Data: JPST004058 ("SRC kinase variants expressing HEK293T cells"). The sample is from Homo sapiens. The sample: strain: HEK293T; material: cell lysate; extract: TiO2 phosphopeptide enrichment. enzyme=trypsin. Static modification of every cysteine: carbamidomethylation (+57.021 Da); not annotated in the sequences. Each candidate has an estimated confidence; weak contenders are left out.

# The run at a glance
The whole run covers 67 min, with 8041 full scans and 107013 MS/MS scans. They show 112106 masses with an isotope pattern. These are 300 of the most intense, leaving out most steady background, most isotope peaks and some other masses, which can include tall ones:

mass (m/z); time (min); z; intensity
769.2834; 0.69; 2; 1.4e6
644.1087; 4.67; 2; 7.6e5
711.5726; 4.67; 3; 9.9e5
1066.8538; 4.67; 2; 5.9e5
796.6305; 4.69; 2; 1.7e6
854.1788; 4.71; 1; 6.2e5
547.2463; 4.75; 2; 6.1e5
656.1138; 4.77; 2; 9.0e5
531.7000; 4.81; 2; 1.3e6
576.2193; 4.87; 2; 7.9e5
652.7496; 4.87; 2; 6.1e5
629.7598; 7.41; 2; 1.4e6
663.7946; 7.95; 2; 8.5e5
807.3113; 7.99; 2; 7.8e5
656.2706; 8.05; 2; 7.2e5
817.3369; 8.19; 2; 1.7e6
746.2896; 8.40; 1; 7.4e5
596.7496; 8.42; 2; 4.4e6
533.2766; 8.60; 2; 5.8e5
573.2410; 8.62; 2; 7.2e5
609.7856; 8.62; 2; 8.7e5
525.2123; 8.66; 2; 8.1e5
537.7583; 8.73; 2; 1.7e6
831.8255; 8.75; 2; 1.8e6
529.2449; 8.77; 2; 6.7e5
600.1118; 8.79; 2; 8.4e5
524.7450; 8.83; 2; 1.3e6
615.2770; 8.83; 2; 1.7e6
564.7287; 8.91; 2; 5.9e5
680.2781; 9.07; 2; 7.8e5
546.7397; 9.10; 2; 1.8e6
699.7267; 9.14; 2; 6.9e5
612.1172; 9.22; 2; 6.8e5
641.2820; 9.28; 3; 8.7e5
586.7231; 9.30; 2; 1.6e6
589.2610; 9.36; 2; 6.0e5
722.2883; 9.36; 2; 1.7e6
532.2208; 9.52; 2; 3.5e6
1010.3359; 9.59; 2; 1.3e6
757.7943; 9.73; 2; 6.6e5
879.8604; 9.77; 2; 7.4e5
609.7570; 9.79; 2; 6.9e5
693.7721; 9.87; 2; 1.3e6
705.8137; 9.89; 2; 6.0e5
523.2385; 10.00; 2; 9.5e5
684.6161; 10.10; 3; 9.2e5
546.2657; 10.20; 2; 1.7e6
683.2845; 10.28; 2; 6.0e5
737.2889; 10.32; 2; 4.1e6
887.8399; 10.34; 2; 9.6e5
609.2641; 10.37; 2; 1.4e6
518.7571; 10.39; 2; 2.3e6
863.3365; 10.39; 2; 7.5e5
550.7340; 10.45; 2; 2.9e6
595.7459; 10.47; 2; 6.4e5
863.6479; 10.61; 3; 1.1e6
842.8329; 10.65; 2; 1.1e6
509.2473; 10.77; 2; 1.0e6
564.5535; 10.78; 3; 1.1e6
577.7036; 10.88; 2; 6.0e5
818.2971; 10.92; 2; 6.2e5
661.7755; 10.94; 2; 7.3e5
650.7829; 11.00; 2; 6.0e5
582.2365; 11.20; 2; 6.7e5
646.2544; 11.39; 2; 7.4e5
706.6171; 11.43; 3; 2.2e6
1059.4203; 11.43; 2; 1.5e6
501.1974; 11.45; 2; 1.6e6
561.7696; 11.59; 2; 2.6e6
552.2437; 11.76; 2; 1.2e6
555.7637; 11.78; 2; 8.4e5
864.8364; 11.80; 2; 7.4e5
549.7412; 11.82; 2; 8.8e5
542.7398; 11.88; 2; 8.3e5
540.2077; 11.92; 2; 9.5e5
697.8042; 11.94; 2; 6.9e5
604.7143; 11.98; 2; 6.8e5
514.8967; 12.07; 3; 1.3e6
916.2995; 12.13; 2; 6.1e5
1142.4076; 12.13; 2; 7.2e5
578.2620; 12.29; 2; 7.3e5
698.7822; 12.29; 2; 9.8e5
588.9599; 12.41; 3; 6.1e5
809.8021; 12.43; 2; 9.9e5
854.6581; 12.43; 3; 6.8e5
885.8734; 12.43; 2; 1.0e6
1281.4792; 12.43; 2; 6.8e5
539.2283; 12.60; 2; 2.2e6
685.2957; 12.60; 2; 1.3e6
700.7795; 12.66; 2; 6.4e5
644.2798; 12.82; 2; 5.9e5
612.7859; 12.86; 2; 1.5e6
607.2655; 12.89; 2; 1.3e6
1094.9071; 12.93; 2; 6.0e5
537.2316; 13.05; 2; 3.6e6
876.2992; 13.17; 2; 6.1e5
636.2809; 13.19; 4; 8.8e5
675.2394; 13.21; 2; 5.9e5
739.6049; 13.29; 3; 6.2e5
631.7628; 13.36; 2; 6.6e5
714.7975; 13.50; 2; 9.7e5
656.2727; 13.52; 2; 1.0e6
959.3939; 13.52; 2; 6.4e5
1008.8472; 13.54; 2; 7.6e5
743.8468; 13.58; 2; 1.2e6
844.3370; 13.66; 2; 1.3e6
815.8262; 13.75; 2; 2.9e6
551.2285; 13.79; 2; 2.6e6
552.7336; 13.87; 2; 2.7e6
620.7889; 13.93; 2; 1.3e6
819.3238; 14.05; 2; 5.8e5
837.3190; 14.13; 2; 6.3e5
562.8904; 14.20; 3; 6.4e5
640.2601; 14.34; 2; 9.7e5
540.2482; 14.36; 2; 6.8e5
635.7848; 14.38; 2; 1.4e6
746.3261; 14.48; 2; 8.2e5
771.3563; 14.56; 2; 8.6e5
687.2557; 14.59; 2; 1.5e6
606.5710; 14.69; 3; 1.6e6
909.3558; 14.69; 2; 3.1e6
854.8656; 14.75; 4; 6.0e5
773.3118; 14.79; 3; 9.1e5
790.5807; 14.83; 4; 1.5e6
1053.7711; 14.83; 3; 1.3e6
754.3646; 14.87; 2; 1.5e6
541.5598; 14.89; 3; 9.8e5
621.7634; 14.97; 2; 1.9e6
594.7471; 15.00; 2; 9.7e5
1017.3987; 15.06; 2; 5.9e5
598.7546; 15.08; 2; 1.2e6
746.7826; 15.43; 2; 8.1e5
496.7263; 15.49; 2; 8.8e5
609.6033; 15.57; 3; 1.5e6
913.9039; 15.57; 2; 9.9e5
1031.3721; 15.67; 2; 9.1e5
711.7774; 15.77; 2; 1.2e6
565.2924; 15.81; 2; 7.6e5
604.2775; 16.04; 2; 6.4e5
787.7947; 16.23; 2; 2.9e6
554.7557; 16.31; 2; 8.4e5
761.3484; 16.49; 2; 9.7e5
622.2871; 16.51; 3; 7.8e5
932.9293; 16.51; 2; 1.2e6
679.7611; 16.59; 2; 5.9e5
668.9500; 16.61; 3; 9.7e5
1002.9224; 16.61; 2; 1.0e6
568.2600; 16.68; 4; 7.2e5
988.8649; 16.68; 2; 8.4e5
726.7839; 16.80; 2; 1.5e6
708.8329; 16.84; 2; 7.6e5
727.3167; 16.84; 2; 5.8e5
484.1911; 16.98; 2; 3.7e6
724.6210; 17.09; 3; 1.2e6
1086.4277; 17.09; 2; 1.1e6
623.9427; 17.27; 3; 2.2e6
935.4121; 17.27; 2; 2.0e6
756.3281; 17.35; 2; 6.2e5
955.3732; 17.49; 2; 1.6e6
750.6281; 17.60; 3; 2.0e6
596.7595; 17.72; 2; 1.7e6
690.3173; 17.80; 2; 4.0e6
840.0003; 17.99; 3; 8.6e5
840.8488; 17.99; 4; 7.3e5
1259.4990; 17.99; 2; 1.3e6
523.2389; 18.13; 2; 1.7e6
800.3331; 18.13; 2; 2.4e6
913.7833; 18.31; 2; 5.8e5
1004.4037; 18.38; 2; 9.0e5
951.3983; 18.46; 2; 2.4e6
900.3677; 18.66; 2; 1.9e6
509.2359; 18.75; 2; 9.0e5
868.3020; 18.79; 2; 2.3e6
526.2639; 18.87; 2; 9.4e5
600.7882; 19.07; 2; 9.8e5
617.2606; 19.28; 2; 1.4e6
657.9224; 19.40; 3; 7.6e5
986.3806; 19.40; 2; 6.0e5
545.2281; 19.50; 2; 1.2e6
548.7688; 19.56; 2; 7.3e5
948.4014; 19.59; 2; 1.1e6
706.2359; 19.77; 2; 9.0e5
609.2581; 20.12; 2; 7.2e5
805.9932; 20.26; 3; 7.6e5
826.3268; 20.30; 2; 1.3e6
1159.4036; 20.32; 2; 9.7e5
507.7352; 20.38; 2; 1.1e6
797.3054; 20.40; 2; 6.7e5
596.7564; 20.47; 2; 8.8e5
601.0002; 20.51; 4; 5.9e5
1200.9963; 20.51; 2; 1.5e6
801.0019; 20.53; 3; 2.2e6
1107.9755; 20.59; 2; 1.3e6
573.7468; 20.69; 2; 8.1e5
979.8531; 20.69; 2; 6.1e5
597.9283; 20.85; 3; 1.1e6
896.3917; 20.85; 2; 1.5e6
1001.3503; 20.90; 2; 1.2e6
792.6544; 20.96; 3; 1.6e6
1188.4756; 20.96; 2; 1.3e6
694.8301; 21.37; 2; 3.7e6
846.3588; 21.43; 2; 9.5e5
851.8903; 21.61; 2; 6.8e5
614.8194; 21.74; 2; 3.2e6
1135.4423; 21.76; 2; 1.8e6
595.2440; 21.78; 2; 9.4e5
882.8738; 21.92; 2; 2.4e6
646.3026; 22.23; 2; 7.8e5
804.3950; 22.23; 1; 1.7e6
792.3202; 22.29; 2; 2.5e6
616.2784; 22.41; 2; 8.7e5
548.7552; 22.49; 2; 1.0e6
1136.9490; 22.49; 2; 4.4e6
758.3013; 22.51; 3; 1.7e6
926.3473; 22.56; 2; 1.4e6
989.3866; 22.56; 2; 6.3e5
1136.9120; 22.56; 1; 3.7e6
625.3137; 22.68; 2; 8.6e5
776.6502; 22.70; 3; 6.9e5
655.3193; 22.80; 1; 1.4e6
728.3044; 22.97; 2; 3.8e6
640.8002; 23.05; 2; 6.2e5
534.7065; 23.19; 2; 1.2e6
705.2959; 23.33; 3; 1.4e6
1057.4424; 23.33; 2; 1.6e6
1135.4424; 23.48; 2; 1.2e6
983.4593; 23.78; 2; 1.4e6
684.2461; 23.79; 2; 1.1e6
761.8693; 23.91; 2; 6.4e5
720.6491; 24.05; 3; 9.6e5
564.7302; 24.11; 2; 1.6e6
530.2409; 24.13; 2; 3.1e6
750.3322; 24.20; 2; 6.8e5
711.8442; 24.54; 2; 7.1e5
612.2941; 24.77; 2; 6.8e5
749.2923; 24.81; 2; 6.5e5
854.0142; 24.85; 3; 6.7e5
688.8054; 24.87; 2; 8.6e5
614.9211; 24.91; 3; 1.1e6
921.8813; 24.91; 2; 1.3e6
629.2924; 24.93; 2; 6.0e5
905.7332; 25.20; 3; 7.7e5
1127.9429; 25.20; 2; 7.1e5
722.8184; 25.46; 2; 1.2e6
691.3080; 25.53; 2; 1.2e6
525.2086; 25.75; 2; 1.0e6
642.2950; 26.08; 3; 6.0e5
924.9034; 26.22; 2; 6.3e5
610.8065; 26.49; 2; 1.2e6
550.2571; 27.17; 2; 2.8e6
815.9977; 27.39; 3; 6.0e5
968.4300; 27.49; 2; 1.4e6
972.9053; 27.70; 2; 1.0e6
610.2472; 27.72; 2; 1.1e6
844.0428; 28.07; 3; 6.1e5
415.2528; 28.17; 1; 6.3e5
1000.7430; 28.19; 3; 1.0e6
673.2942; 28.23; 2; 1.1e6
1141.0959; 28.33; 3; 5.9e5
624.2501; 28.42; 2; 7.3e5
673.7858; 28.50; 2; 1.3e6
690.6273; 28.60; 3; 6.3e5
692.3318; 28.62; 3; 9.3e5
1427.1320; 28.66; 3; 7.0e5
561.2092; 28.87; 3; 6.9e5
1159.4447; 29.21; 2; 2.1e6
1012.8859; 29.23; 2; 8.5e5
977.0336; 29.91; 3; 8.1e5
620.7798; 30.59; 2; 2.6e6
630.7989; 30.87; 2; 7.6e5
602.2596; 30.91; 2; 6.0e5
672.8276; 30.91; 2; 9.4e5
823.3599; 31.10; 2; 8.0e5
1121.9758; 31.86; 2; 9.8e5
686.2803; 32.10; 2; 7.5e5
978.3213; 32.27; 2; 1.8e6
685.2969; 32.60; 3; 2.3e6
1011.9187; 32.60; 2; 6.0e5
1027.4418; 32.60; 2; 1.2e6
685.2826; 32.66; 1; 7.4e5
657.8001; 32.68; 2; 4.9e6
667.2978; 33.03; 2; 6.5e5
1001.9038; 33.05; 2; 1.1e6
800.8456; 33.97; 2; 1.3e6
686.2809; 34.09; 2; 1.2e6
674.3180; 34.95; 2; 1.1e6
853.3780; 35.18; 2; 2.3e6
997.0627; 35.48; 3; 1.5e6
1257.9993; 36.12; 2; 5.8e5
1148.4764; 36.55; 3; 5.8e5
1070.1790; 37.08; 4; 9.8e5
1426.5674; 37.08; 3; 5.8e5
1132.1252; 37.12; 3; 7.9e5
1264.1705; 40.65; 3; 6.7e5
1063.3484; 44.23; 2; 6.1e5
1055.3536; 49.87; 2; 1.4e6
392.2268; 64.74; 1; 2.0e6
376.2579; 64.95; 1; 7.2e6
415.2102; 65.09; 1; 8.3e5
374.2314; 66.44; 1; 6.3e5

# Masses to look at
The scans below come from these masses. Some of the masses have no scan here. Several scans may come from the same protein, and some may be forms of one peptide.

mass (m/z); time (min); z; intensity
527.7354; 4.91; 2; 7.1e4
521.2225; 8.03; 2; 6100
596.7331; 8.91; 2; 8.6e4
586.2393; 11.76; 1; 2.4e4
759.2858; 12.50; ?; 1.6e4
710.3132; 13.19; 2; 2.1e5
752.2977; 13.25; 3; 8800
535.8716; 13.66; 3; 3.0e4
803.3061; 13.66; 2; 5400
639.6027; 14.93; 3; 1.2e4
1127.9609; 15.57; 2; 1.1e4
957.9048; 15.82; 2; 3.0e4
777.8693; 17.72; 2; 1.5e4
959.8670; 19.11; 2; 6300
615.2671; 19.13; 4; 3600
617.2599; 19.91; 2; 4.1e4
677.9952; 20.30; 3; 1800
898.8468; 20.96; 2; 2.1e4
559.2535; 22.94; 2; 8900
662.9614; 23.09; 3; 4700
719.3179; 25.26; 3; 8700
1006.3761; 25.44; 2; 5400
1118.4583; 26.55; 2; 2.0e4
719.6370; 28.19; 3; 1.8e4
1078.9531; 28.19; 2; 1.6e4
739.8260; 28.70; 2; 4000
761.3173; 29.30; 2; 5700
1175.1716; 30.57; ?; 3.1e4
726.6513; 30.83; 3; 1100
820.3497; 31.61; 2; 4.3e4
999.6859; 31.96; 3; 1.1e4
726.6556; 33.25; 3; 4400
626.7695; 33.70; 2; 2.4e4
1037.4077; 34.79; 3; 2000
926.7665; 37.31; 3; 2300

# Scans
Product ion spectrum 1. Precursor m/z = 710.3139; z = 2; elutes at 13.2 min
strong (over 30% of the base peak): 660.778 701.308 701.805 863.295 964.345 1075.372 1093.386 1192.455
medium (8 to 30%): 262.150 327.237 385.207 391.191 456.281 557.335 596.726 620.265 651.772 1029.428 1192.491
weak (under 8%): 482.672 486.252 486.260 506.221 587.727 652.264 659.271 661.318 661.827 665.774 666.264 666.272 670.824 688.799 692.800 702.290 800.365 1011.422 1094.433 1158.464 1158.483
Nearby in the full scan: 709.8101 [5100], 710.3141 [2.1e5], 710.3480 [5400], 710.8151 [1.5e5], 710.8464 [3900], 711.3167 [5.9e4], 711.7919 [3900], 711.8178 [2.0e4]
Candidate sequences: {"VKVETY[+79.9663]NDESR": 0.99}
From: Replication protein A 70 kDa DNA-binding subunit (RPA1, P27694)
Ion assignments:
y2	262.150
b3	327.237
y3	391.191
b4	456.281
y7(2+)	482.672
y4	506.221
b5	557.335
y9-H2O(2+)	587.727
y9(2+)	596.726
y5	620.265
y10-H2O(2+)	651.772
y10-NH3(2+)	652.264
y10(2+)	660.778
p-H3PO4(2+)	661.318
p-H2O(2+)	701.308
p-NH3(2+)	701.805
b6	800.365
y6	863.295
y7	964.345
b8-H2O	1011.422
b8	1029.428
y8-H2O	1075.372
y8	1093.386
b9	1158.464
y9	1192.455

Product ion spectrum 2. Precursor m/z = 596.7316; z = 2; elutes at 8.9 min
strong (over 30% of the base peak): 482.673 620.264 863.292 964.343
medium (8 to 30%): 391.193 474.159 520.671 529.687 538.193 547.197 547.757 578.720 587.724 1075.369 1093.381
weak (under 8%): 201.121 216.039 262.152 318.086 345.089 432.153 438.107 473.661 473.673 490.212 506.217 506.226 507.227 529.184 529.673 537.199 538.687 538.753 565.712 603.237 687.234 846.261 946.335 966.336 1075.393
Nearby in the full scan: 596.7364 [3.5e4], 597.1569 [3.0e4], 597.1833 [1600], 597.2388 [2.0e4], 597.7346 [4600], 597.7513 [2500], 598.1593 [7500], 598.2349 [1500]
Relative to scan 1, the neutral mass is about 227.16 Da lighter. The peaks in common include scan 1's y2, y3, y4, y5, y6, y7, y7(2+) and y8. Moved by the same mass, divided by the ion's charge: that scan's y10(2+) to 547.197 (y8(2+) here).
Candidate sequences: {"VETY[+79.9663]NDESR": 0.99}
From: Replication protein A 70 kDa DNA-binding subunit (RPA1, P27694)
Ion assignments:
a2	201.121
y2	262.152
y3	391.193
y6(2+)	432.153
y7-H2O(2+)	473.673
y7-NH3(2+)	474.159
y7(2+)	482.673
y4	506.217
y8-H2O(2+)	538.193
y8-NH3(2+)	538.687
y8(2+)	547.197
p-H2O(2+)	587.724
y5-NH3	603.237
y5	620.264
b5	687.234
y6-NH3	846.261
y6	863.292
y7-H2O	946.335
y7	964.343
y8-H2O	1075.369
y8	1093.381

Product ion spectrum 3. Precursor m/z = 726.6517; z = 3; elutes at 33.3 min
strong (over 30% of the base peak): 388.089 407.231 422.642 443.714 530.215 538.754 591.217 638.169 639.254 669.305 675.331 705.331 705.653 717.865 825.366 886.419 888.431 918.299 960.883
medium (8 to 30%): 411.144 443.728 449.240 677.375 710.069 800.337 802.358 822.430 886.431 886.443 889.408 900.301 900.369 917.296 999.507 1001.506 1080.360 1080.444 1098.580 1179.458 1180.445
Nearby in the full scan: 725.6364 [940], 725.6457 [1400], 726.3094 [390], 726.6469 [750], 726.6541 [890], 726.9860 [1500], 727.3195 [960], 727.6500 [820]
Candidate sequences: {"REDESY[+79.9663]GYVLPNHMM[+15.9949]LK": 0.60, "REDESYGY[+79.9663]VLPNHMM[+15.9949]LK": 0.20, "REDES[+79.9663]YGYVLPNHMM[+15.9949]LK": 0.10}
These differ only in where the modification sits.
From: Exosome complex component 10 (EXOSC10, Q01780)
Ion assignments, assuming the first:
int SY[+79.9663]G	388.089
y3	407.231
y7(2+)	443.714
b4	530.215
y5	675.331
y7-CH4SO	822.430
y7	886.431
b7	917.296
y8	999.507
b8	1080.360
y9	1098.580
b9	1179.458

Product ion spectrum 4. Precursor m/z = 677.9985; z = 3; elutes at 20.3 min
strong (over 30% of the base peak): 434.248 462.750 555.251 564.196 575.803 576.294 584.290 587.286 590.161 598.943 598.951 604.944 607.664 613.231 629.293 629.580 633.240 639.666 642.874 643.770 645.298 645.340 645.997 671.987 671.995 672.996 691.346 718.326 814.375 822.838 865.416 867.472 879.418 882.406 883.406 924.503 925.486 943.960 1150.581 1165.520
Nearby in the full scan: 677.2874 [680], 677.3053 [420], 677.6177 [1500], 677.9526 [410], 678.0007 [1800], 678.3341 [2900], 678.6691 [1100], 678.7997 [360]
Candidate sequences: {"KRSS[+79.9663]ITEPEGPNGPNIQK": 0.30, "KRS[+79.9663]SITEPEGPNGPNIQK": 0.25}
These differ only in where the modification sits.
From: Apoptosis-stimulating of p53 protein 2 (TP53BP2, Q13625), if the peptide is right
Ion assignments, assuming the first:
y9(2+)	462.750
y11(2+)	575.803
p-H3PO4(3+)	645.340
p-H2O(3+)	671.995
b15-NH3(2+)	814.375
y8	867.472
b16(2+)	879.418
b7	882.406
b7 iso1	883.406
y9	924.503
y11	1150.581
b10	1165.520

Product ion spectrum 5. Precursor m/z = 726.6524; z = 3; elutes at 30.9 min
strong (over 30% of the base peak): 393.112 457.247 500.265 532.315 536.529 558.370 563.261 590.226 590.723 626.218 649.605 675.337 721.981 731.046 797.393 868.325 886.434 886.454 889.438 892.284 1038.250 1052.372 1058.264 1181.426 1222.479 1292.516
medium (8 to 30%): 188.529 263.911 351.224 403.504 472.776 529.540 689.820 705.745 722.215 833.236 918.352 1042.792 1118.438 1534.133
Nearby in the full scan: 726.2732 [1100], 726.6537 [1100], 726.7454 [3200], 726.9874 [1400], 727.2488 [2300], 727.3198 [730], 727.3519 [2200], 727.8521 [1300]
Candidate sequences: {"REDESYGY[+79.9663]VLPNHM[+15.9949]MLK": 0.35, "REDESY[+79.9663]GYVLPNHM[+15.9949]MLK": 0.25}
These differ only in where the modification sits.
From: Exosome complex component 10 (EXOSC10, Q01780), if the peptide is right
Ion assignments, assuming the first:
y8(2+)	500.265
b9(2+)	590.226
y5	675.337
y7	886.434

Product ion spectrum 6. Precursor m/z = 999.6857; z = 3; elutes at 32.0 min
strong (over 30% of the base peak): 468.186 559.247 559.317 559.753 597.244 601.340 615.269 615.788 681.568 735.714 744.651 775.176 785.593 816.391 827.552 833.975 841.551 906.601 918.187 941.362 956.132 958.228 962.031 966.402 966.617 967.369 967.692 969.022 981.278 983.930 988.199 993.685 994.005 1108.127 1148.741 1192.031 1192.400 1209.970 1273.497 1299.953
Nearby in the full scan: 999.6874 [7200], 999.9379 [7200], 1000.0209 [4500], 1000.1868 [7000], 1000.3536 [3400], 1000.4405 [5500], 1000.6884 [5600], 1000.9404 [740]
Candidate sequences: {"EGDVDVS[+79.9663]DS[+79.9663]DDEDDNLPANFDTCHR": 0.60}
From: RNA polymerase I-specific transcription initiation factor RRN3 (RRN3, Q9NYV6), if the peptide is right
Ion assignments:
y9(2+)	559.247
b6-H2O	597.244
b6	615.269
y10(2+)	615.788
y16(2+)	967.369
p-H2O(3+)	993.685
p-NH3(3+)	994.005

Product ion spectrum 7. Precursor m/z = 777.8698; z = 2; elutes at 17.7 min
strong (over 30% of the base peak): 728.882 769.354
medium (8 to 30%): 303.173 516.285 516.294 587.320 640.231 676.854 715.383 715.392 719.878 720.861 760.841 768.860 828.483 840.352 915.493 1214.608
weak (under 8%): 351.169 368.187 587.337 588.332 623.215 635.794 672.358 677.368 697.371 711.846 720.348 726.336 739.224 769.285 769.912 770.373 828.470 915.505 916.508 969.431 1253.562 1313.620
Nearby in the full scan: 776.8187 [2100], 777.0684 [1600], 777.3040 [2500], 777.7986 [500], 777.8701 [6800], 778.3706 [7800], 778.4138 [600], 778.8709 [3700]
Candidate sequences: {"NKS[+79.9663]TESLQANVQR": 0.75, "NKST[+79.9663]ESLQANVQR": 0.25}
These differ only in where the modification sits.
From: Large ribosomal subunit protein eL13 (RPL13, P26373)
Ion assignments, assuming the first:
y2	303.173
y4	516.285
y5	587.320
b5-NH3	623.215
b5	640.231
y12-H2O(2+)	711.846
y6	715.383
p-H3PO4(2+)	728.882
p-H2O(2+)	768.860
p-NH3(2+)	769.354
y7	828.470
b7	840.352
y8	915.505
y8 iso1	916.508
y11-H3PO4	1214.608

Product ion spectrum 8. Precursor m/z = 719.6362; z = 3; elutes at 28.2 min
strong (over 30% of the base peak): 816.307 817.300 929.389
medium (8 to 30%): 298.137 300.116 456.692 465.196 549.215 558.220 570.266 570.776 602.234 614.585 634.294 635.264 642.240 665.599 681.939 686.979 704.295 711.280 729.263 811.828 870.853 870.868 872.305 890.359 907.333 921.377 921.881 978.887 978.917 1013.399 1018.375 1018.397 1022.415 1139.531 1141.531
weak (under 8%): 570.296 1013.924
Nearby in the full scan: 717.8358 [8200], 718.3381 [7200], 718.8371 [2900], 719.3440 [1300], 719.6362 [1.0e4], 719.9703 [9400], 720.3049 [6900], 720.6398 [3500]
Candidate sequences: {"LSDTTEY[+79.9663]QPILSSY[+79.9663]SHR": 0.98}
From: Regulation of nuclear pre-mRNA domain-containing protein 2 (RPRD2, Q5VT52)
Ion assignments:
b3-H2O	298.137
y7(2+)	465.196
y9(2+)	570.266
y14(3+)	614.585
y10(2+)	634.294
y4	642.240
y16(3+)	681.939
p-H3PO4(3+)	686.979
y5	729.263
y12-NH3(2+)	811.828
y6	816.307
y13(2+)	870.853
b7-H2O	872.305
y14(2+)	921.377
y14(2+) iso1	921.881
y7	929.389
y15(2+)	978.887
y16-H2O(2+)	1013.399
b8	1018.375
y16(2+)	1022.415
y9	1139.531

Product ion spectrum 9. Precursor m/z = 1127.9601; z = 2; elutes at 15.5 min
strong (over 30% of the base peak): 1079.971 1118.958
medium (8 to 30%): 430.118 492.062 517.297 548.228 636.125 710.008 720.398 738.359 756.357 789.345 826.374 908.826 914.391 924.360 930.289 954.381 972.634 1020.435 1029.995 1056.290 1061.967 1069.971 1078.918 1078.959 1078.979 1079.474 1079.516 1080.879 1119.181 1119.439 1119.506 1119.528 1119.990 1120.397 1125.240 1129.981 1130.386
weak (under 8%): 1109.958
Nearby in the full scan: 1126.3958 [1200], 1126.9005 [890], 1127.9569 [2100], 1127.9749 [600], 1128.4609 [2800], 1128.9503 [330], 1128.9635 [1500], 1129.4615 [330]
Candidate sequences: {"ESLSTHTS[+79.9663]PSQSPNSVHGS[+79.9663]R": 0.10, "ESLSTHTS[+79.9663]PSQSPNS[+79.9663]VHGSR": 0.10, "ESLSTHTSPS[+79.9663]QSPNSVHGS[+79.9663]R": 0.10, "ESLSTHTSPS[+79.9663]QSPNS[+79.9663]VHGSR": 0.05}
These differ only in where the modification sits.
From: Rabenosyn-5 (RBSN, Q9H1K0), if the peptide is right
Ion assignments, assuming the first:
y7-H3PO4	738.359
b7	756.357
y17-H3PO4(2+)	914.391
y17-H2O(2+)	954.381
y9	1020.435
p-H3PO4(2+)	1078.979
p-H3PO4(2+) iso1	1079.474
p-H2O(2+)	1118.958
p-NH3(2+)	1119.439

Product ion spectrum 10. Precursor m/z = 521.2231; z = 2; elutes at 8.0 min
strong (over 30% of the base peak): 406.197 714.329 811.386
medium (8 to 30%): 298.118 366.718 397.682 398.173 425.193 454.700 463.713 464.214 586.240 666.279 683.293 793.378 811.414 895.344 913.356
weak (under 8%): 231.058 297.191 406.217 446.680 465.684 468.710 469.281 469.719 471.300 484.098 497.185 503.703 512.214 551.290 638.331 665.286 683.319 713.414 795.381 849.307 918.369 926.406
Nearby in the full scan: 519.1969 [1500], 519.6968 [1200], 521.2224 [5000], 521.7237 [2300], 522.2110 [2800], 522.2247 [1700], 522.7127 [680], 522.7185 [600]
Candidate sequences: {"DDPY[+79.9663]RPAK": 0.99}
From: Serine/threonine-protein kinase RIO3 (RIOK3, O14730)
Ion assignments:
b2	231.058
y3-H2O	297.191
y6-NH3(2+)	397.682
y6(2+)	406.197
y7-H2O(2+)	454.700
y7(2+)	463.713
y7(2+) iso1	464.214
y4	471.300
p-H2O(2+)	512.214
y5	714.329
y6	811.386
b7	895.344
y7	926.406

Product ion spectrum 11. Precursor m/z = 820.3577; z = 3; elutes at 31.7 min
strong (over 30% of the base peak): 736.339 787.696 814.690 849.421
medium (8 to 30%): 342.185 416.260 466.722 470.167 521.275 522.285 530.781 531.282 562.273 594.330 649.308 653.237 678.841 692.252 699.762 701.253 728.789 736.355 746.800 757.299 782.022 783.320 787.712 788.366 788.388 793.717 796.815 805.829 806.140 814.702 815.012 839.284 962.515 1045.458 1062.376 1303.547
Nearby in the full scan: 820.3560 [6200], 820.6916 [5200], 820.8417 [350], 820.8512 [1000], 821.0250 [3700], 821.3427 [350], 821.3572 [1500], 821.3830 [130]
Candidate sequences: {"SSKLS[+79.9663]DTTEY[+79.9663]QPILSSYSHR": 0.30, "S[+79.9663]SKLSDTTEY[+79.9663]QPILSSYSHR": 0.25, "SS[+79.9663]KLSDTTEY[+79.9663]QPILSSYSHR": 0.10}
These differ only in where the modification sits.
From: Regulation of nuclear pre-mRNA domain-containing protein 2 (RPRD2, Q5VT52), if the peptide is right
Ion assignments, assuming the first:
y9-H2O(2+)	521.275
y4	562.273
y5	649.308
b11-NH3(2+)	692.252
y6	736.339
p-H3PO4(3+)	787.696
b13-H2O(2+)	796.815
b13(2+)	805.829
p-NH3(3+)	814.690
y7	849.421
y8	962.515

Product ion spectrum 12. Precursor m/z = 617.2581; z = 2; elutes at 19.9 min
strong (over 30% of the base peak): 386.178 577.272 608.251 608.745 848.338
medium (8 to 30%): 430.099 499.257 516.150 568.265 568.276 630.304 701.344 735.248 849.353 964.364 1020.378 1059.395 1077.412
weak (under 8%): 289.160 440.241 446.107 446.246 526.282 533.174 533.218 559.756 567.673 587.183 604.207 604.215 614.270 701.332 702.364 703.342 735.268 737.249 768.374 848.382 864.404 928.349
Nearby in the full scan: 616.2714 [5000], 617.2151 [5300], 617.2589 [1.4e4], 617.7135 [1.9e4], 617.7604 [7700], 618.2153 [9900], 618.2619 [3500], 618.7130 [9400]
Candidate sequences: {"RGGDLMAY[+79.9663]DR": 0.99}
From: Heterogeneous nuclear ribonucleoprotein K (HNRNPK, P61978)
Ion assignments:
b4	386.178
int AY[+79.9663]D	430.099
b5	499.257
y3-NH3	516.150
y3	533.174
p-H3PO4(2+)	568.265
y4-NH3	587.183
y4	604.215
p-H2O(2+)	608.251
p-NH3(2+)	608.745
b6	630.304
b7	701.344
y5	735.248
y6	848.338
y8	1020.378
b9	1059.395
y9	1077.412

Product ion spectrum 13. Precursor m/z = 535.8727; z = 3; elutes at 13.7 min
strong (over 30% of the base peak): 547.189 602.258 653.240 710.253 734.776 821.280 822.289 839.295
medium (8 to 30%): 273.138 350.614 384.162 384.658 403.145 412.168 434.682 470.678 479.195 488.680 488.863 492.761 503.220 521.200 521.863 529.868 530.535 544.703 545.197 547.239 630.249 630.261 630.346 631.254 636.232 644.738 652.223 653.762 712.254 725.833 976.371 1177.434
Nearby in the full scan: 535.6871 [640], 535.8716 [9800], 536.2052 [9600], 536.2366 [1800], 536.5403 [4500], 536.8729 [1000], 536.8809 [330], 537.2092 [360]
Candidate sequences: {"HYEAEHEYY[+79.9663]ER": 0.98}
From: EPM2A-interacting protein 1 (EPM2AIP1, Q7L775)
Ion assignments:
a2	273.138
b6(2+)	384.162
y6(2+)	488.680
b8-H2O(2+)	521.200
p-H2O(3+)	529.868
y3	547.189
a5	602.258
b5	630.249
y9(2+)	653.240
y4	710.253
y10(2+)	734.776
y5-H2O	821.280
y5	839.295

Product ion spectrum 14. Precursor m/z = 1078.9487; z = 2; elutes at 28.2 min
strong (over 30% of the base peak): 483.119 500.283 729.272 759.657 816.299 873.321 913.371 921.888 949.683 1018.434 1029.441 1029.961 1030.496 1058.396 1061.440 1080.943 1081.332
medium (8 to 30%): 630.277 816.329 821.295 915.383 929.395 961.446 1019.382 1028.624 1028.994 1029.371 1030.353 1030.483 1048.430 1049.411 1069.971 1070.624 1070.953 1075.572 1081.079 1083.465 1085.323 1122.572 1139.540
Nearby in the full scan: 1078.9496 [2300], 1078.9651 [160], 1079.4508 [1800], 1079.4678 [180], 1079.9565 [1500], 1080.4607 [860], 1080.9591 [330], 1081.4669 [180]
Candidate sequences: {"LS[+79.9663]DTTEYQPILSSY[+79.9663]SHR": 0.40, "LSDTT[+79.9663]EYQPILSSY[+79.9663]SHR": 0.20, "LSDT[+79.9663]TEYQPILSSY[+79.9663]SHR": 0.15, "LSDTTEY[+79.9663]QPILSSY[+79.9663]SHR": 0.10}
These differ only in where the modification sits.
From: Regulation of nuclear pre-mRNA domain-containing protein 2 (RPRD2, Q5VT52)
Ion assignments, assuming the first:
y5	729.272
y6	816.299
y7	929.395
p-H3PO4(2+)	1029.961
y9	1139.540

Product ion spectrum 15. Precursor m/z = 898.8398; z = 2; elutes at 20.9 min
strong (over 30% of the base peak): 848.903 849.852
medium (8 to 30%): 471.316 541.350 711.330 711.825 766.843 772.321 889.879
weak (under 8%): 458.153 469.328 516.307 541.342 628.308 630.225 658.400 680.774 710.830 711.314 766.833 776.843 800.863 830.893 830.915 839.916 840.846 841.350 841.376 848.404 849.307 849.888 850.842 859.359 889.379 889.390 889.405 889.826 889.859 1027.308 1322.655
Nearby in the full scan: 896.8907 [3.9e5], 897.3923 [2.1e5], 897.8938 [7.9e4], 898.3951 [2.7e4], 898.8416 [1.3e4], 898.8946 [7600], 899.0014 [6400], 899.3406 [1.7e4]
Candidate sequences: {"S[+79.9663]ESARGSDS[+79.9663]EDEVLR": 0.30, "SESARGS[+79.9663]DS[+79.9663]EDEVLR": 0.15, "SES[+79.9663]ARGSDS[+79.9663]EDEVLR": 0.15}
These differ only in where the modification sits.
From: RNA polymerase-associated protein LEO1 (LEO1, Q8WVC0), if the peptide is right
Ion assignments, assuming the first:
y4	516.307
b8-H3PO4	772.321
p-H3PO4(2+)	849.852
p-H2O(2+)	889.826

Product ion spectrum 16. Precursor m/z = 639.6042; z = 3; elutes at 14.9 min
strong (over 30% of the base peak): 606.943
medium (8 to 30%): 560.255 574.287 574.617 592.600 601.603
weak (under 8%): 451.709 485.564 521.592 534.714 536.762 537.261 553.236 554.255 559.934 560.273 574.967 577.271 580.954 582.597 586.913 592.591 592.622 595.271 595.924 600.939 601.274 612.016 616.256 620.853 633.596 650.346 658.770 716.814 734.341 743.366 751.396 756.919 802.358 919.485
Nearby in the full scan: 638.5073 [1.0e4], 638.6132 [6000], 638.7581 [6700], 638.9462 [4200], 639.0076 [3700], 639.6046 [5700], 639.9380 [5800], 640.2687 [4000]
Candidate sequences: {"AS[+79.9663]PDSRHS[+79.9663]PATISSSTR": 0.70, "ASPDS[+79.9663]RHS[+79.9663]PATISSSTR": 0.10, "AS[+79.9663]PDS[+79.9663]RHSPATISSSTR": 0.05}
These differ only in where the modification sits.
From: T-box transcription factor TBX3 (TBX3, O15119)
Ion assignments, assuming the first:
b10-H3PO4(2+)	534.714
y5	537.261
y15(3+)	560.255
p-H3PO4(3+)	606.943
p-H2O(3+)	633.596
y6	650.346
y7	751.396
y9	919.485

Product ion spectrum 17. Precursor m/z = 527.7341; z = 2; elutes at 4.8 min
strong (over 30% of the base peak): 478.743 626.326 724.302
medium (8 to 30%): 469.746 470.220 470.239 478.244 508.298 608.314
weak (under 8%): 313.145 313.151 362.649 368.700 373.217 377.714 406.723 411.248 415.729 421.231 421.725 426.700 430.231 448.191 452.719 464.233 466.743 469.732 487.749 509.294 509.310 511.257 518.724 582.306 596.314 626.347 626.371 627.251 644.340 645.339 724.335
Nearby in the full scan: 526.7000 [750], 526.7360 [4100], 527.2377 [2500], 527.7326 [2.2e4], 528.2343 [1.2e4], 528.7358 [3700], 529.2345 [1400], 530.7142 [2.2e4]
Candidate sequences: {"DSKPSS[+79.9663]TPR": 0.60, "DSKPS[+79.9663]STPR": 0.30}
These differ only in where the modification sits.
From: Nucleophosmin (NPM1, P06748)
Ion assignments, assuming the first:
b3-H2O	313.151
y6(2+)	362.649
y3	373.217
y7-H3PO4(2+)	377.714
y8-H3PO4(2+)	421.231
y7(2+)	426.700
y8(2+)	470.220
p-H3PO4(2+)	478.743
p-H2O(2+)	518.724
y6-H3PO4	626.326
y5	627.251
y6	724.302

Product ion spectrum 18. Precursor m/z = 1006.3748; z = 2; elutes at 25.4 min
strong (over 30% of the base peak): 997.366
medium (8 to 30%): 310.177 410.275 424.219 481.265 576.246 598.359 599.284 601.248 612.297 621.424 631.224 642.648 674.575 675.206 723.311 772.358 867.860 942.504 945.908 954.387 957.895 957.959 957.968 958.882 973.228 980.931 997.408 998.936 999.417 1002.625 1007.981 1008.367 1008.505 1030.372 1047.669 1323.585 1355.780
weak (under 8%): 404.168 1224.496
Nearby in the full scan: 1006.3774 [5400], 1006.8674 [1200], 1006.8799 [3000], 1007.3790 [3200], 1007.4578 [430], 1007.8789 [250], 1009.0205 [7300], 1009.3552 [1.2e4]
Candidate sequences: {"HHEGGT[+79.9663]PYAEY[+79.9663]GGWYK": 0.50, "HHEGGTPY[+79.9663]AEY[+79.9663]GGWYK": 0.20, "HHEGGT[+79.9663]PYAEYGGWY[+79.9663]K": 0.10, "HHEGGT[+79.9663]PY[+79.9663]AEYGGWYK": 0.05}
These differ only in where the modification sits.
From: Kinesin light chain 4 (KLC4, Q9NSK0)
Ion assignments, assuming the first:
y2	310.177
b3	404.168
b6-H3PO4	601.248
p-H2O(2+)	997.366
b9	1030.372

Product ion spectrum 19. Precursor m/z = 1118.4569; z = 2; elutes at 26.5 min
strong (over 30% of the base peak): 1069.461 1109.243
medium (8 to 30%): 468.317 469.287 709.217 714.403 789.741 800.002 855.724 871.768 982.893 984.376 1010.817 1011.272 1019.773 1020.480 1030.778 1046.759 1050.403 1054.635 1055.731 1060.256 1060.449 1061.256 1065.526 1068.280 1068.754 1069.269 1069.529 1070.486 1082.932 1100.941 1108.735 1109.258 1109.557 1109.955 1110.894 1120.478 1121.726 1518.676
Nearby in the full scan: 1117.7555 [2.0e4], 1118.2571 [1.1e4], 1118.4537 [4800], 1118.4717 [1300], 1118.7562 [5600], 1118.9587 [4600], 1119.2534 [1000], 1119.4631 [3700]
Candidate sequences: {"S[+79.9663]QSESSDEVTELDLS[+79.9663]HGKK": 0.25, "SQS[+79.9663]ESSDEVTELDLS[+79.9663]HGKK": 0.05, "SQSESS[+79.9663]DEVTELDLS[+79.9663]HGKK": 0.05}
These differ only in where the modification sits.
From: C2 domain-containing protein 5 (C2CD5, Q86YS7), if the peptide is right
Ion assignments, assuming the first:
y4	469.287
p-H3PO4(2+)	1069.461
p-NH3(2+)	1109.955

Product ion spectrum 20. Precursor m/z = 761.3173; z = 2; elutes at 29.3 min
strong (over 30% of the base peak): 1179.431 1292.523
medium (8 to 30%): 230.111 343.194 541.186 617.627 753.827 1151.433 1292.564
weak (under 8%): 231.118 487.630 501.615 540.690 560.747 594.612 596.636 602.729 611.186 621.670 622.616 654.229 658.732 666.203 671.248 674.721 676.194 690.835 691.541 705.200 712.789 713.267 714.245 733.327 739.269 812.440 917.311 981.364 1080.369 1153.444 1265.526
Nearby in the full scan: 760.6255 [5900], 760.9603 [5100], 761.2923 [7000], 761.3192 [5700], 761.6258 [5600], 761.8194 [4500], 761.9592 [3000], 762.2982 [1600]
Candidate sequences: {"REDESY[+79.9663]GYVLPN": 0.45}
From: Exosome complex component 10 (EXOSC10, Q01780), if the peptide is right
Ion assignments:
y2	230.111
y3	343.194
b8(2+)	540.690
b7	917.311
b8	1080.369
b9	1179.431
b10	1292.523

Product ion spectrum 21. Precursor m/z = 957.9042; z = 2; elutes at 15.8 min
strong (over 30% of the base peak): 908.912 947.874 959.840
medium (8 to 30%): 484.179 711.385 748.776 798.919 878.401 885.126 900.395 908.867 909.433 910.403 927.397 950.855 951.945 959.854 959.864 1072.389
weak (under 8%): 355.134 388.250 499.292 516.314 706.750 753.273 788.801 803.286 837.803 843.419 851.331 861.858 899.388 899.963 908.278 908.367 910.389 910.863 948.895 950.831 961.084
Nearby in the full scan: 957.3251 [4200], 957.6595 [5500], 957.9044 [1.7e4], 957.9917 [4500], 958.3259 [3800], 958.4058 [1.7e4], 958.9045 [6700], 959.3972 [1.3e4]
Candidate sequences: {"KAGLESGAEPGDGDS[+79.9663]DTTK": 0.25, "KAGLESGAEPGDGDSDT[+79.9663]TK": 0.05}
These differ only in where the modification sits.
From: H/ACA ribonucleoprotein complex subunit DKC1 (DKC1, O60832), if the peptide is right
Ion assignments, assuming the first:
b5	499.292
y7	803.286
b9	843.419
p-H3PO4(2+)	908.912
p-H2O(2+)	948.895
y10	1072.389

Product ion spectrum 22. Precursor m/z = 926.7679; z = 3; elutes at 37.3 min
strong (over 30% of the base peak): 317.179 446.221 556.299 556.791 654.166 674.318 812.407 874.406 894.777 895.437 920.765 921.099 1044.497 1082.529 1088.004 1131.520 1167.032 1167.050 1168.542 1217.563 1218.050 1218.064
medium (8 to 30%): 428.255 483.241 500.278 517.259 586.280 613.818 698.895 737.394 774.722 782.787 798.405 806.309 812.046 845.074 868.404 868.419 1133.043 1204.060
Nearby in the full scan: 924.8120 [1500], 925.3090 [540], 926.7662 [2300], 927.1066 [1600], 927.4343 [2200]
Candidate sequences: {"SASVTASSES[+79.9663]PVEIQNPYLHVEPEK": 0.65, "SASVTASSESPVEIQNPY[+79.9663]LHVEPEK": 0.20}
These differ only in where the modification sits.
From: Apoptosis-stimulating of p53 protein 2 (TP53BP2, Q13625)
Ion assignments, assuming the first:
b5	446.221
b6	517.259
y9(2+)	556.299
b7-H2O	586.280
y13(2+)	798.405
p-H2O(3+)	920.765
p-NH3(3+)	921.099
y17(2+)	1044.497
y19-H3PO4(2+)	1082.529
y18(2+)	1088.004
y19(2+)	1131.520
y20(2+)	1167.032
y21(2+)	1217.563
y21(2+) iso1	1218.064

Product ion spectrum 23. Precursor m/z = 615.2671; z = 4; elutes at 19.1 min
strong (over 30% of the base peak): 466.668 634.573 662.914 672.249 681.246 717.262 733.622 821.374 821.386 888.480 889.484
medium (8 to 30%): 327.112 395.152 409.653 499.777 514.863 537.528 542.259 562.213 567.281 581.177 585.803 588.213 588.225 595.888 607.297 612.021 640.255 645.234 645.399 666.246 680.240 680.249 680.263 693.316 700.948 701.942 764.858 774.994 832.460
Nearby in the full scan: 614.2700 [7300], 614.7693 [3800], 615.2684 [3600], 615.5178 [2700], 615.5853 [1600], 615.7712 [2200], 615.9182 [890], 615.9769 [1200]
Candidate sequences: {"HY[+79.9663]EAVHDAGNDSGHGGESNLALK": 0.99}
From: Early endosome antigen 1 (EEA1, Q15075)
Ion assignments:
b7(2+)	466.668
b16(3+)	562.213
b4	581.177
b11(2+)	645.234
y6	645.399
b19(3+)	672.249
b5	680.240
y21(3+)	693.316
b13(2+)	717.262
b21(3+)	733.622
y17(2+)	821.374
y9	888.480
y9 iso1	889.484

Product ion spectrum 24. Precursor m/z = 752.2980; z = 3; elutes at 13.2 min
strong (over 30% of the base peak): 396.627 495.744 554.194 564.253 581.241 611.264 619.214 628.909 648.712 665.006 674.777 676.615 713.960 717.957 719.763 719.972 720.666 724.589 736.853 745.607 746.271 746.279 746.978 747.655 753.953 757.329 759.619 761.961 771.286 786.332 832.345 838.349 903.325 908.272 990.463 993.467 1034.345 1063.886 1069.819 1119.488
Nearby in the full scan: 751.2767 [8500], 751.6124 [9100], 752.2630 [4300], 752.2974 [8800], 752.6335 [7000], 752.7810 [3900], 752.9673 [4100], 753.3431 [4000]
Candidate sequences: {"KENCMY[+79.9663]QACPTQDCNKK": 0.60}
From: Replication protein A 70 kDa DNA-binding subunit (RPA1, P27694), if the peptide is right
Ion assignments:
y8(2+)	495.744
y10(2+)	611.264
p-H2O(3+)	746.279
y8	990.463
b7	1034.345
y16(2+)	1063.886

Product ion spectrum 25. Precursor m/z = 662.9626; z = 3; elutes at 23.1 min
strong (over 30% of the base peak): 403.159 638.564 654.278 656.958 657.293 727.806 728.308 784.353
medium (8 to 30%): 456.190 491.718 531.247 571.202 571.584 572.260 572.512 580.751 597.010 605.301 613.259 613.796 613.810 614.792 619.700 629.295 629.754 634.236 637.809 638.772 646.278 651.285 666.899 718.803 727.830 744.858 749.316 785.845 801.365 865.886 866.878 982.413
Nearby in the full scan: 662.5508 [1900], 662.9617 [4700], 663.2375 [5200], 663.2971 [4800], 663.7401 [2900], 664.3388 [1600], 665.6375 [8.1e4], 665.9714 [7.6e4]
Candidate sequences: {"QQYIEQSQAEIY[+79.9663]HNR": 0.90}
From: Complex I assembly factor TIMMDC1, mitochondrial (TIMMDC1, Q9NPL8)
Ion assignments:
b3-NH3	403.159
y6(2+)	456.190
y7(2+)	491.718
y10-H2O(2+)	654.278
p-H2O(3+)	656.958
p-NH3(3+)	657.293
y11-H2O(2+)	718.803
y11(2+)	727.806
y12(2+)	784.353
y13(2+)	865.886
y7	982.413

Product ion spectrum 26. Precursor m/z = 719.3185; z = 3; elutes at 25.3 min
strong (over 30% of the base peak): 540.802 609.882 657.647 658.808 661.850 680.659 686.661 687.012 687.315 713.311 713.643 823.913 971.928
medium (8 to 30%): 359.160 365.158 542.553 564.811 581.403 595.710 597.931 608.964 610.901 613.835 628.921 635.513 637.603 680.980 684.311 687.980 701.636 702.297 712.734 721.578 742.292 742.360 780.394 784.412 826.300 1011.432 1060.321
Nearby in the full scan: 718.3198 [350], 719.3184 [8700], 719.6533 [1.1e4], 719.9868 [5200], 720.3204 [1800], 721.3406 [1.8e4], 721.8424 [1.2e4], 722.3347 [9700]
Candidate sequences: {"S[+79.9663]QSESSDEVTELDLSHGKK": 0.45, "SQSESSDEVTELDLS[+79.9663]HGKK": 0.10}
These differ only in where the modification sits.
From: C2 domain-containing protein 5 (C2CD5, Q86YS7), if the peptide is right
Ion assignments, assuming the first:
y11(2+)	613.835
p-H3PO4(3+)	686.661
p-H2O(3+)	713.311
p-NH3(3+)	713.643

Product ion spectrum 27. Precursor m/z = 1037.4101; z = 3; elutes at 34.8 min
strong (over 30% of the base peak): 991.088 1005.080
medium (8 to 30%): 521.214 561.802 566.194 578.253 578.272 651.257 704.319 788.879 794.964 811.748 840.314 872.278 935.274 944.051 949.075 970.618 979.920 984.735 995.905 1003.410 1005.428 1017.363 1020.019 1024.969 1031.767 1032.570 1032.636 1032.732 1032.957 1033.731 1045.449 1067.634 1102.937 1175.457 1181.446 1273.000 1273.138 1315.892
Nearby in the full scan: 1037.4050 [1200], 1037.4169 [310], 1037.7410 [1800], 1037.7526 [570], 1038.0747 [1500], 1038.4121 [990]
Candidate sequences: {"SAT[+79.9663]PEPVTDNRDVEDMELS[+79.9663]DVEDDGSK": 0.25, "S[+79.9663]ATPEPVTDNRDVEDMELS[+79.9663]DVEDDGSK": 0.10, "SAT[+79.9663]PEPVTDNRDVEDMELSDVEDDGS[+79.9663]K": 0.05, "S[+79.9663]ATPEPVTDNRDVEDMELSDVEDDGS[+79.9663]K": 0.05}
These differ only in where the modification sits.
From: Regulation of nuclear pre-mRNA domain-containing protein 2 (RPRD2, Q5VT52), if the peptide is right
Ion assignments, assuming the first:
y5	521.214
b5	566.194
b20(2+)	1181.446
y22(2+)	1273.000

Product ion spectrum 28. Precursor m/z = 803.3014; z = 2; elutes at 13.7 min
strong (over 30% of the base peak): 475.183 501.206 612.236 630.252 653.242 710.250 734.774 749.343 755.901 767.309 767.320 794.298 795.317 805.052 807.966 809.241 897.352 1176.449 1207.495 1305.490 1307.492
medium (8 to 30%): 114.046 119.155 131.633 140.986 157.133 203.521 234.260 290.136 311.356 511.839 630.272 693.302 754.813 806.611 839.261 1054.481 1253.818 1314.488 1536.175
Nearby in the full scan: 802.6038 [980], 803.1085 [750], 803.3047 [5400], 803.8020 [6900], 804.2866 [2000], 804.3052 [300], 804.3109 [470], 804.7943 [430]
The same neutral mass as scan 13, in a different charge state and at about the same time. Shared peaks include that scan's b5, y4, y9(2+) and y10(2+).
Candidate sequences: {"HYEAEHEYY[+79.9663]ER": 0.60, "HYEAEHEY[+79.9663]YER": 0.40}
These differ only in where the modification sits.
From: EPM2A-interacting protein 1 (EPM2AIP1, Q7L775)
Ion assignments, assuming the first:
b4	501.206
b5-H2O	612.236
b5	630.252
y9(2+)	653.242
y4	710.250
y10(2+)	734.774
b6	767.309
p-H2O(2+)	794.298
y8	1176.449
y9	1305.490

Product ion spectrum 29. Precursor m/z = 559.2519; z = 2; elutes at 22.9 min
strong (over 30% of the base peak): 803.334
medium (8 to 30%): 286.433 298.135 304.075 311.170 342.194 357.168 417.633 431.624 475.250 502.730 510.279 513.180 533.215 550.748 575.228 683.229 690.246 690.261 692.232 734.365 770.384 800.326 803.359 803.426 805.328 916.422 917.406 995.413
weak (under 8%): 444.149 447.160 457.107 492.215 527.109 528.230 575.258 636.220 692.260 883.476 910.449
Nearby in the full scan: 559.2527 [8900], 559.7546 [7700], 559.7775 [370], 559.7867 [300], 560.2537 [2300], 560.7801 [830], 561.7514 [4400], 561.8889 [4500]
Candidate sequences: {"NSILDQY[+79.9663]GK": 0.99}
From: Protein ELYS (AHCTF1, Q8WYP5)
Ion assignments:
b3-NH3	298.135
y3	447.160
y4	575.228
y5	690.246
y6	803.334
y7	916.422

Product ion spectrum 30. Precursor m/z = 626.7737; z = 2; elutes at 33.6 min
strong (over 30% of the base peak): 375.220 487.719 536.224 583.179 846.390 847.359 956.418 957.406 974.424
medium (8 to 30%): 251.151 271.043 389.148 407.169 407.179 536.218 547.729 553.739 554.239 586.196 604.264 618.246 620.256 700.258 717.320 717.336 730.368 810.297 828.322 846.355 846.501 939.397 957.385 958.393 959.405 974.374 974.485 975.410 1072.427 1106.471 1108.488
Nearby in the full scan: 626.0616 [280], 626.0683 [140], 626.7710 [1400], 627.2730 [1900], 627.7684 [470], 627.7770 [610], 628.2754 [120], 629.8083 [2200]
Candidate sequences: {"FMQEVY[+79.9663]LDK": 0.99}
From: Guanine nucleotide-binding protein-like 3-like protein (GNL3L, Q9NVN8)
Ion assignments:
y3	375.220
int MQE	389.148
b3	407.179
y7(2+)	487.719
b4	536.218
y4	618.246
y5	717.320
y6	846.355
y7-H2O	956.418
y7-NH3	957.406
b7-NH3	974.374
y7	974.424

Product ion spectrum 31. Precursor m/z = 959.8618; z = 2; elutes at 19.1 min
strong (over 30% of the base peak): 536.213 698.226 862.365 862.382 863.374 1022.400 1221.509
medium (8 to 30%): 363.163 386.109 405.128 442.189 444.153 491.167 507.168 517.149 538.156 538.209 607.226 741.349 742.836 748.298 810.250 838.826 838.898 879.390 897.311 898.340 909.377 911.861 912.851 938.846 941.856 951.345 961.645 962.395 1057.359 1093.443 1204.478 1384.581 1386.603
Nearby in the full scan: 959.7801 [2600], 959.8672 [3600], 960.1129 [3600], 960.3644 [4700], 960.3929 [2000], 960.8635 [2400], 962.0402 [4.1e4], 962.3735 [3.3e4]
Candidate sequences: {"ENCMYQACPTQDCNK": 0.90}
From: Replication protein A 70 kDa DNA-binding subunit (RPA1, P27694)
Ion assignments:
b3-H2O	386.109
b4-H2O	517.149
y4	536.213
y9-H2O(2+)	538.209
b5	698.226
y6-NH3	748.298
y7	862.365
b7	897.311
p-NH3(2+)	951.345
y8	1022.400
b8	1057.359
y9	1093.443
y10-NH3	1204.478
y10	1221.509
y11	1384.581

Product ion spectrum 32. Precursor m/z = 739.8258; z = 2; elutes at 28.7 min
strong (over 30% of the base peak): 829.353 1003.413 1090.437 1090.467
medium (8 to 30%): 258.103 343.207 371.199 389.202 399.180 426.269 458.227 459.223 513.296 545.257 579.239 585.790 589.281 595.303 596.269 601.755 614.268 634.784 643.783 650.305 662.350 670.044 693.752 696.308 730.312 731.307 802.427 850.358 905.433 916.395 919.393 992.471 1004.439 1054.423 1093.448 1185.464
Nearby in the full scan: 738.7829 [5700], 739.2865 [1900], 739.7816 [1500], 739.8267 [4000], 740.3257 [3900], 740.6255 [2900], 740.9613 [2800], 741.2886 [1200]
Candidate sequences: {"SSTLSSSSMSLS[+79.9663]PK": 0.90, "SSTLSSSSMS[+79.9663]LSPK": 0.05}
These differ only in where the modification sits.
From: T-box transcription factor TBX3 (TBX3, O15119)
Ion assignments, assuming the first:
b3-H2O	258.103
b4	389.202
y4-H3PO4	426.269
b5-H2O	458.227
y5-H3PO4	513.296
b6-H2O	545.257
y12-H2O(2+)	643.783
b7	650.305
y13(2+)	696.308
p-NH3(2+)	731.307
y7	829.353
b9-H2O	850.358
y9-H3PO4	905.433
y8	916.395
y10-H3PO4	992.471
y9	1003.413
y10	1090.437

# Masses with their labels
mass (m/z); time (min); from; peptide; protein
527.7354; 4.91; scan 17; DSKPSS[+79.9663]TPR (site uncertain); NPM1
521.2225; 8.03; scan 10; DDPY[+79.9663]RPAK; RIOK3
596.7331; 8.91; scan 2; VETY[+79.9663]NDESR; RPA1
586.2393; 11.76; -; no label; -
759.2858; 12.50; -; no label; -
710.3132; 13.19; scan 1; VKVETY[+79.9663]NDESR; RPA1
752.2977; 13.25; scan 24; KENCMY[+79.9663]QACPTQDCNKK (uncertain); RPA1, if the peptide is right
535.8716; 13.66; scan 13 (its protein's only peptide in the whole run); HYEAEHEYY[+79.9663]ER; EPM2AIP1 (rests on one peptide)
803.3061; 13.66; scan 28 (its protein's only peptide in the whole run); HYEAEHEYY[+79.9663]ER (site uncertain); EPM2AIP1 (rests on one peptide)
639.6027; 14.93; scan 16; AS[+79.9663]PDSRHS[+79.9663]PATISSSTR (site uncertain); TBX3
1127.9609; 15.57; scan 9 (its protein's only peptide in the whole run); ESLSTHTS[+79.9663]PSQSPNSVHGS[+79.9663]R (only a guess); RBSN, if the peptide is right (rests on one peptide)
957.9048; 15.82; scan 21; KAGLESGAEPGDGDS[+79.9663]DTTK (only a guess); DKC1, if the peptide is right
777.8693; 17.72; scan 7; NKS[+79.9663]TESLQANVQR (site uncertain); RPL13
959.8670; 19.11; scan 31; ENCMYQACPTQDCNK; RPA1
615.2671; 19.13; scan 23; HY[+79.9663]EAVHDAGNDSGHGGESNLALK; EEA1
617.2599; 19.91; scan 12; RGGDLMAY[+79.9663]DR; HNRNPK
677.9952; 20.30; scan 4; KRSS[+79.9663]ITEPEGPNGPNIQK (only a guess); TP53BP2, if the peptide is right
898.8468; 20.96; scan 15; S[+79.9663]ESARGSDS[+79.9663]EDEVLR (only a guess); LEO1, if the peptide is right
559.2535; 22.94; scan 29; NSILDQY[+79.9663]GK; AHCTF1
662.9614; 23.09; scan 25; QQYIEQSQAEIY[+79.9663]HNR; TIMMDC1
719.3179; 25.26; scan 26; S[+79.9663]QSESSDEVTELDLSHGKK (only a guess); C2CD5, if the peptide is right
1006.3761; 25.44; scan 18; HHEGGT[+79.9663]PYAEY[+79.9663]GGWYK (site uncertain); KLC4
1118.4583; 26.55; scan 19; S[+79.9663]QSESSDEVTELDLS[+79.9663]HGKK (only a guess); C2CD5, if the peptide is right
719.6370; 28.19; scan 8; LSDTTEY[+79.9663]QPILSSY[+79.9663]SHR; RPRD2
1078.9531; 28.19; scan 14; LS[+79.9663]DTTEYQPILSSY[+79.9663]SHR (site uncertain); RPRD2
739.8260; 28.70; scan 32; SSTLSSSSMSLS[+79.9663]PK (site uncertain); TBX3
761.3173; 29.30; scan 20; REDESY[+79.9663]GYVLPN (only a guess); EXOSC10, if the peptide is right
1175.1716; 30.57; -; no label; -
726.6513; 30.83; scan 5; REDESYGY[+79.9663]VLPNHM[+15.9949]MLK (only a guess); EXOSC10, if the peptide is right
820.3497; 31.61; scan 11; SSKLS[+79.9663]DTTEY[+79.9663]QPILSSYSHR (only a guess); RPRD2, if the peptide is right
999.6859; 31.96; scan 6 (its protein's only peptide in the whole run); EGDVDVS[+79.9663]DS[+79.9663]DDEDDNLPANFDTCHR (uncertain); RRN3, if the peptide is right (rests on one peptide)
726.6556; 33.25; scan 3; REDESY[+79.9663]GYVLPNHMM[+15.9949]LK (site uncertain); EXOSC10
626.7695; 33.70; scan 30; FMQEVY[+79.9663]LDK; GNL3L
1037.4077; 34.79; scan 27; SAT[+79.9663]PEPVTDNRDVEDMELS[+79.9663]DVEDDGSK (only a guess); RPRD2, if the peptide is right
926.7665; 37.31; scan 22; SASVTASSES[+79.9663]PVEIQNPYLHVEPEK (site uncertain); TP53BP2

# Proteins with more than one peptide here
- Scans 1, 2 and 31: 3 peptides of Replication protein A 70 kDa DNA-binding subunit (RPA1, P27694). These scans cover residues 474-488 and 576-586 of its 616 residues. Scan 24 may belong here too.
- Scans 16 and 32: 2 peptides of T-box transcription factor TBX3 (TBX3, O15119). These scans cover residues 431-447 and 696-709 of its 743 residues.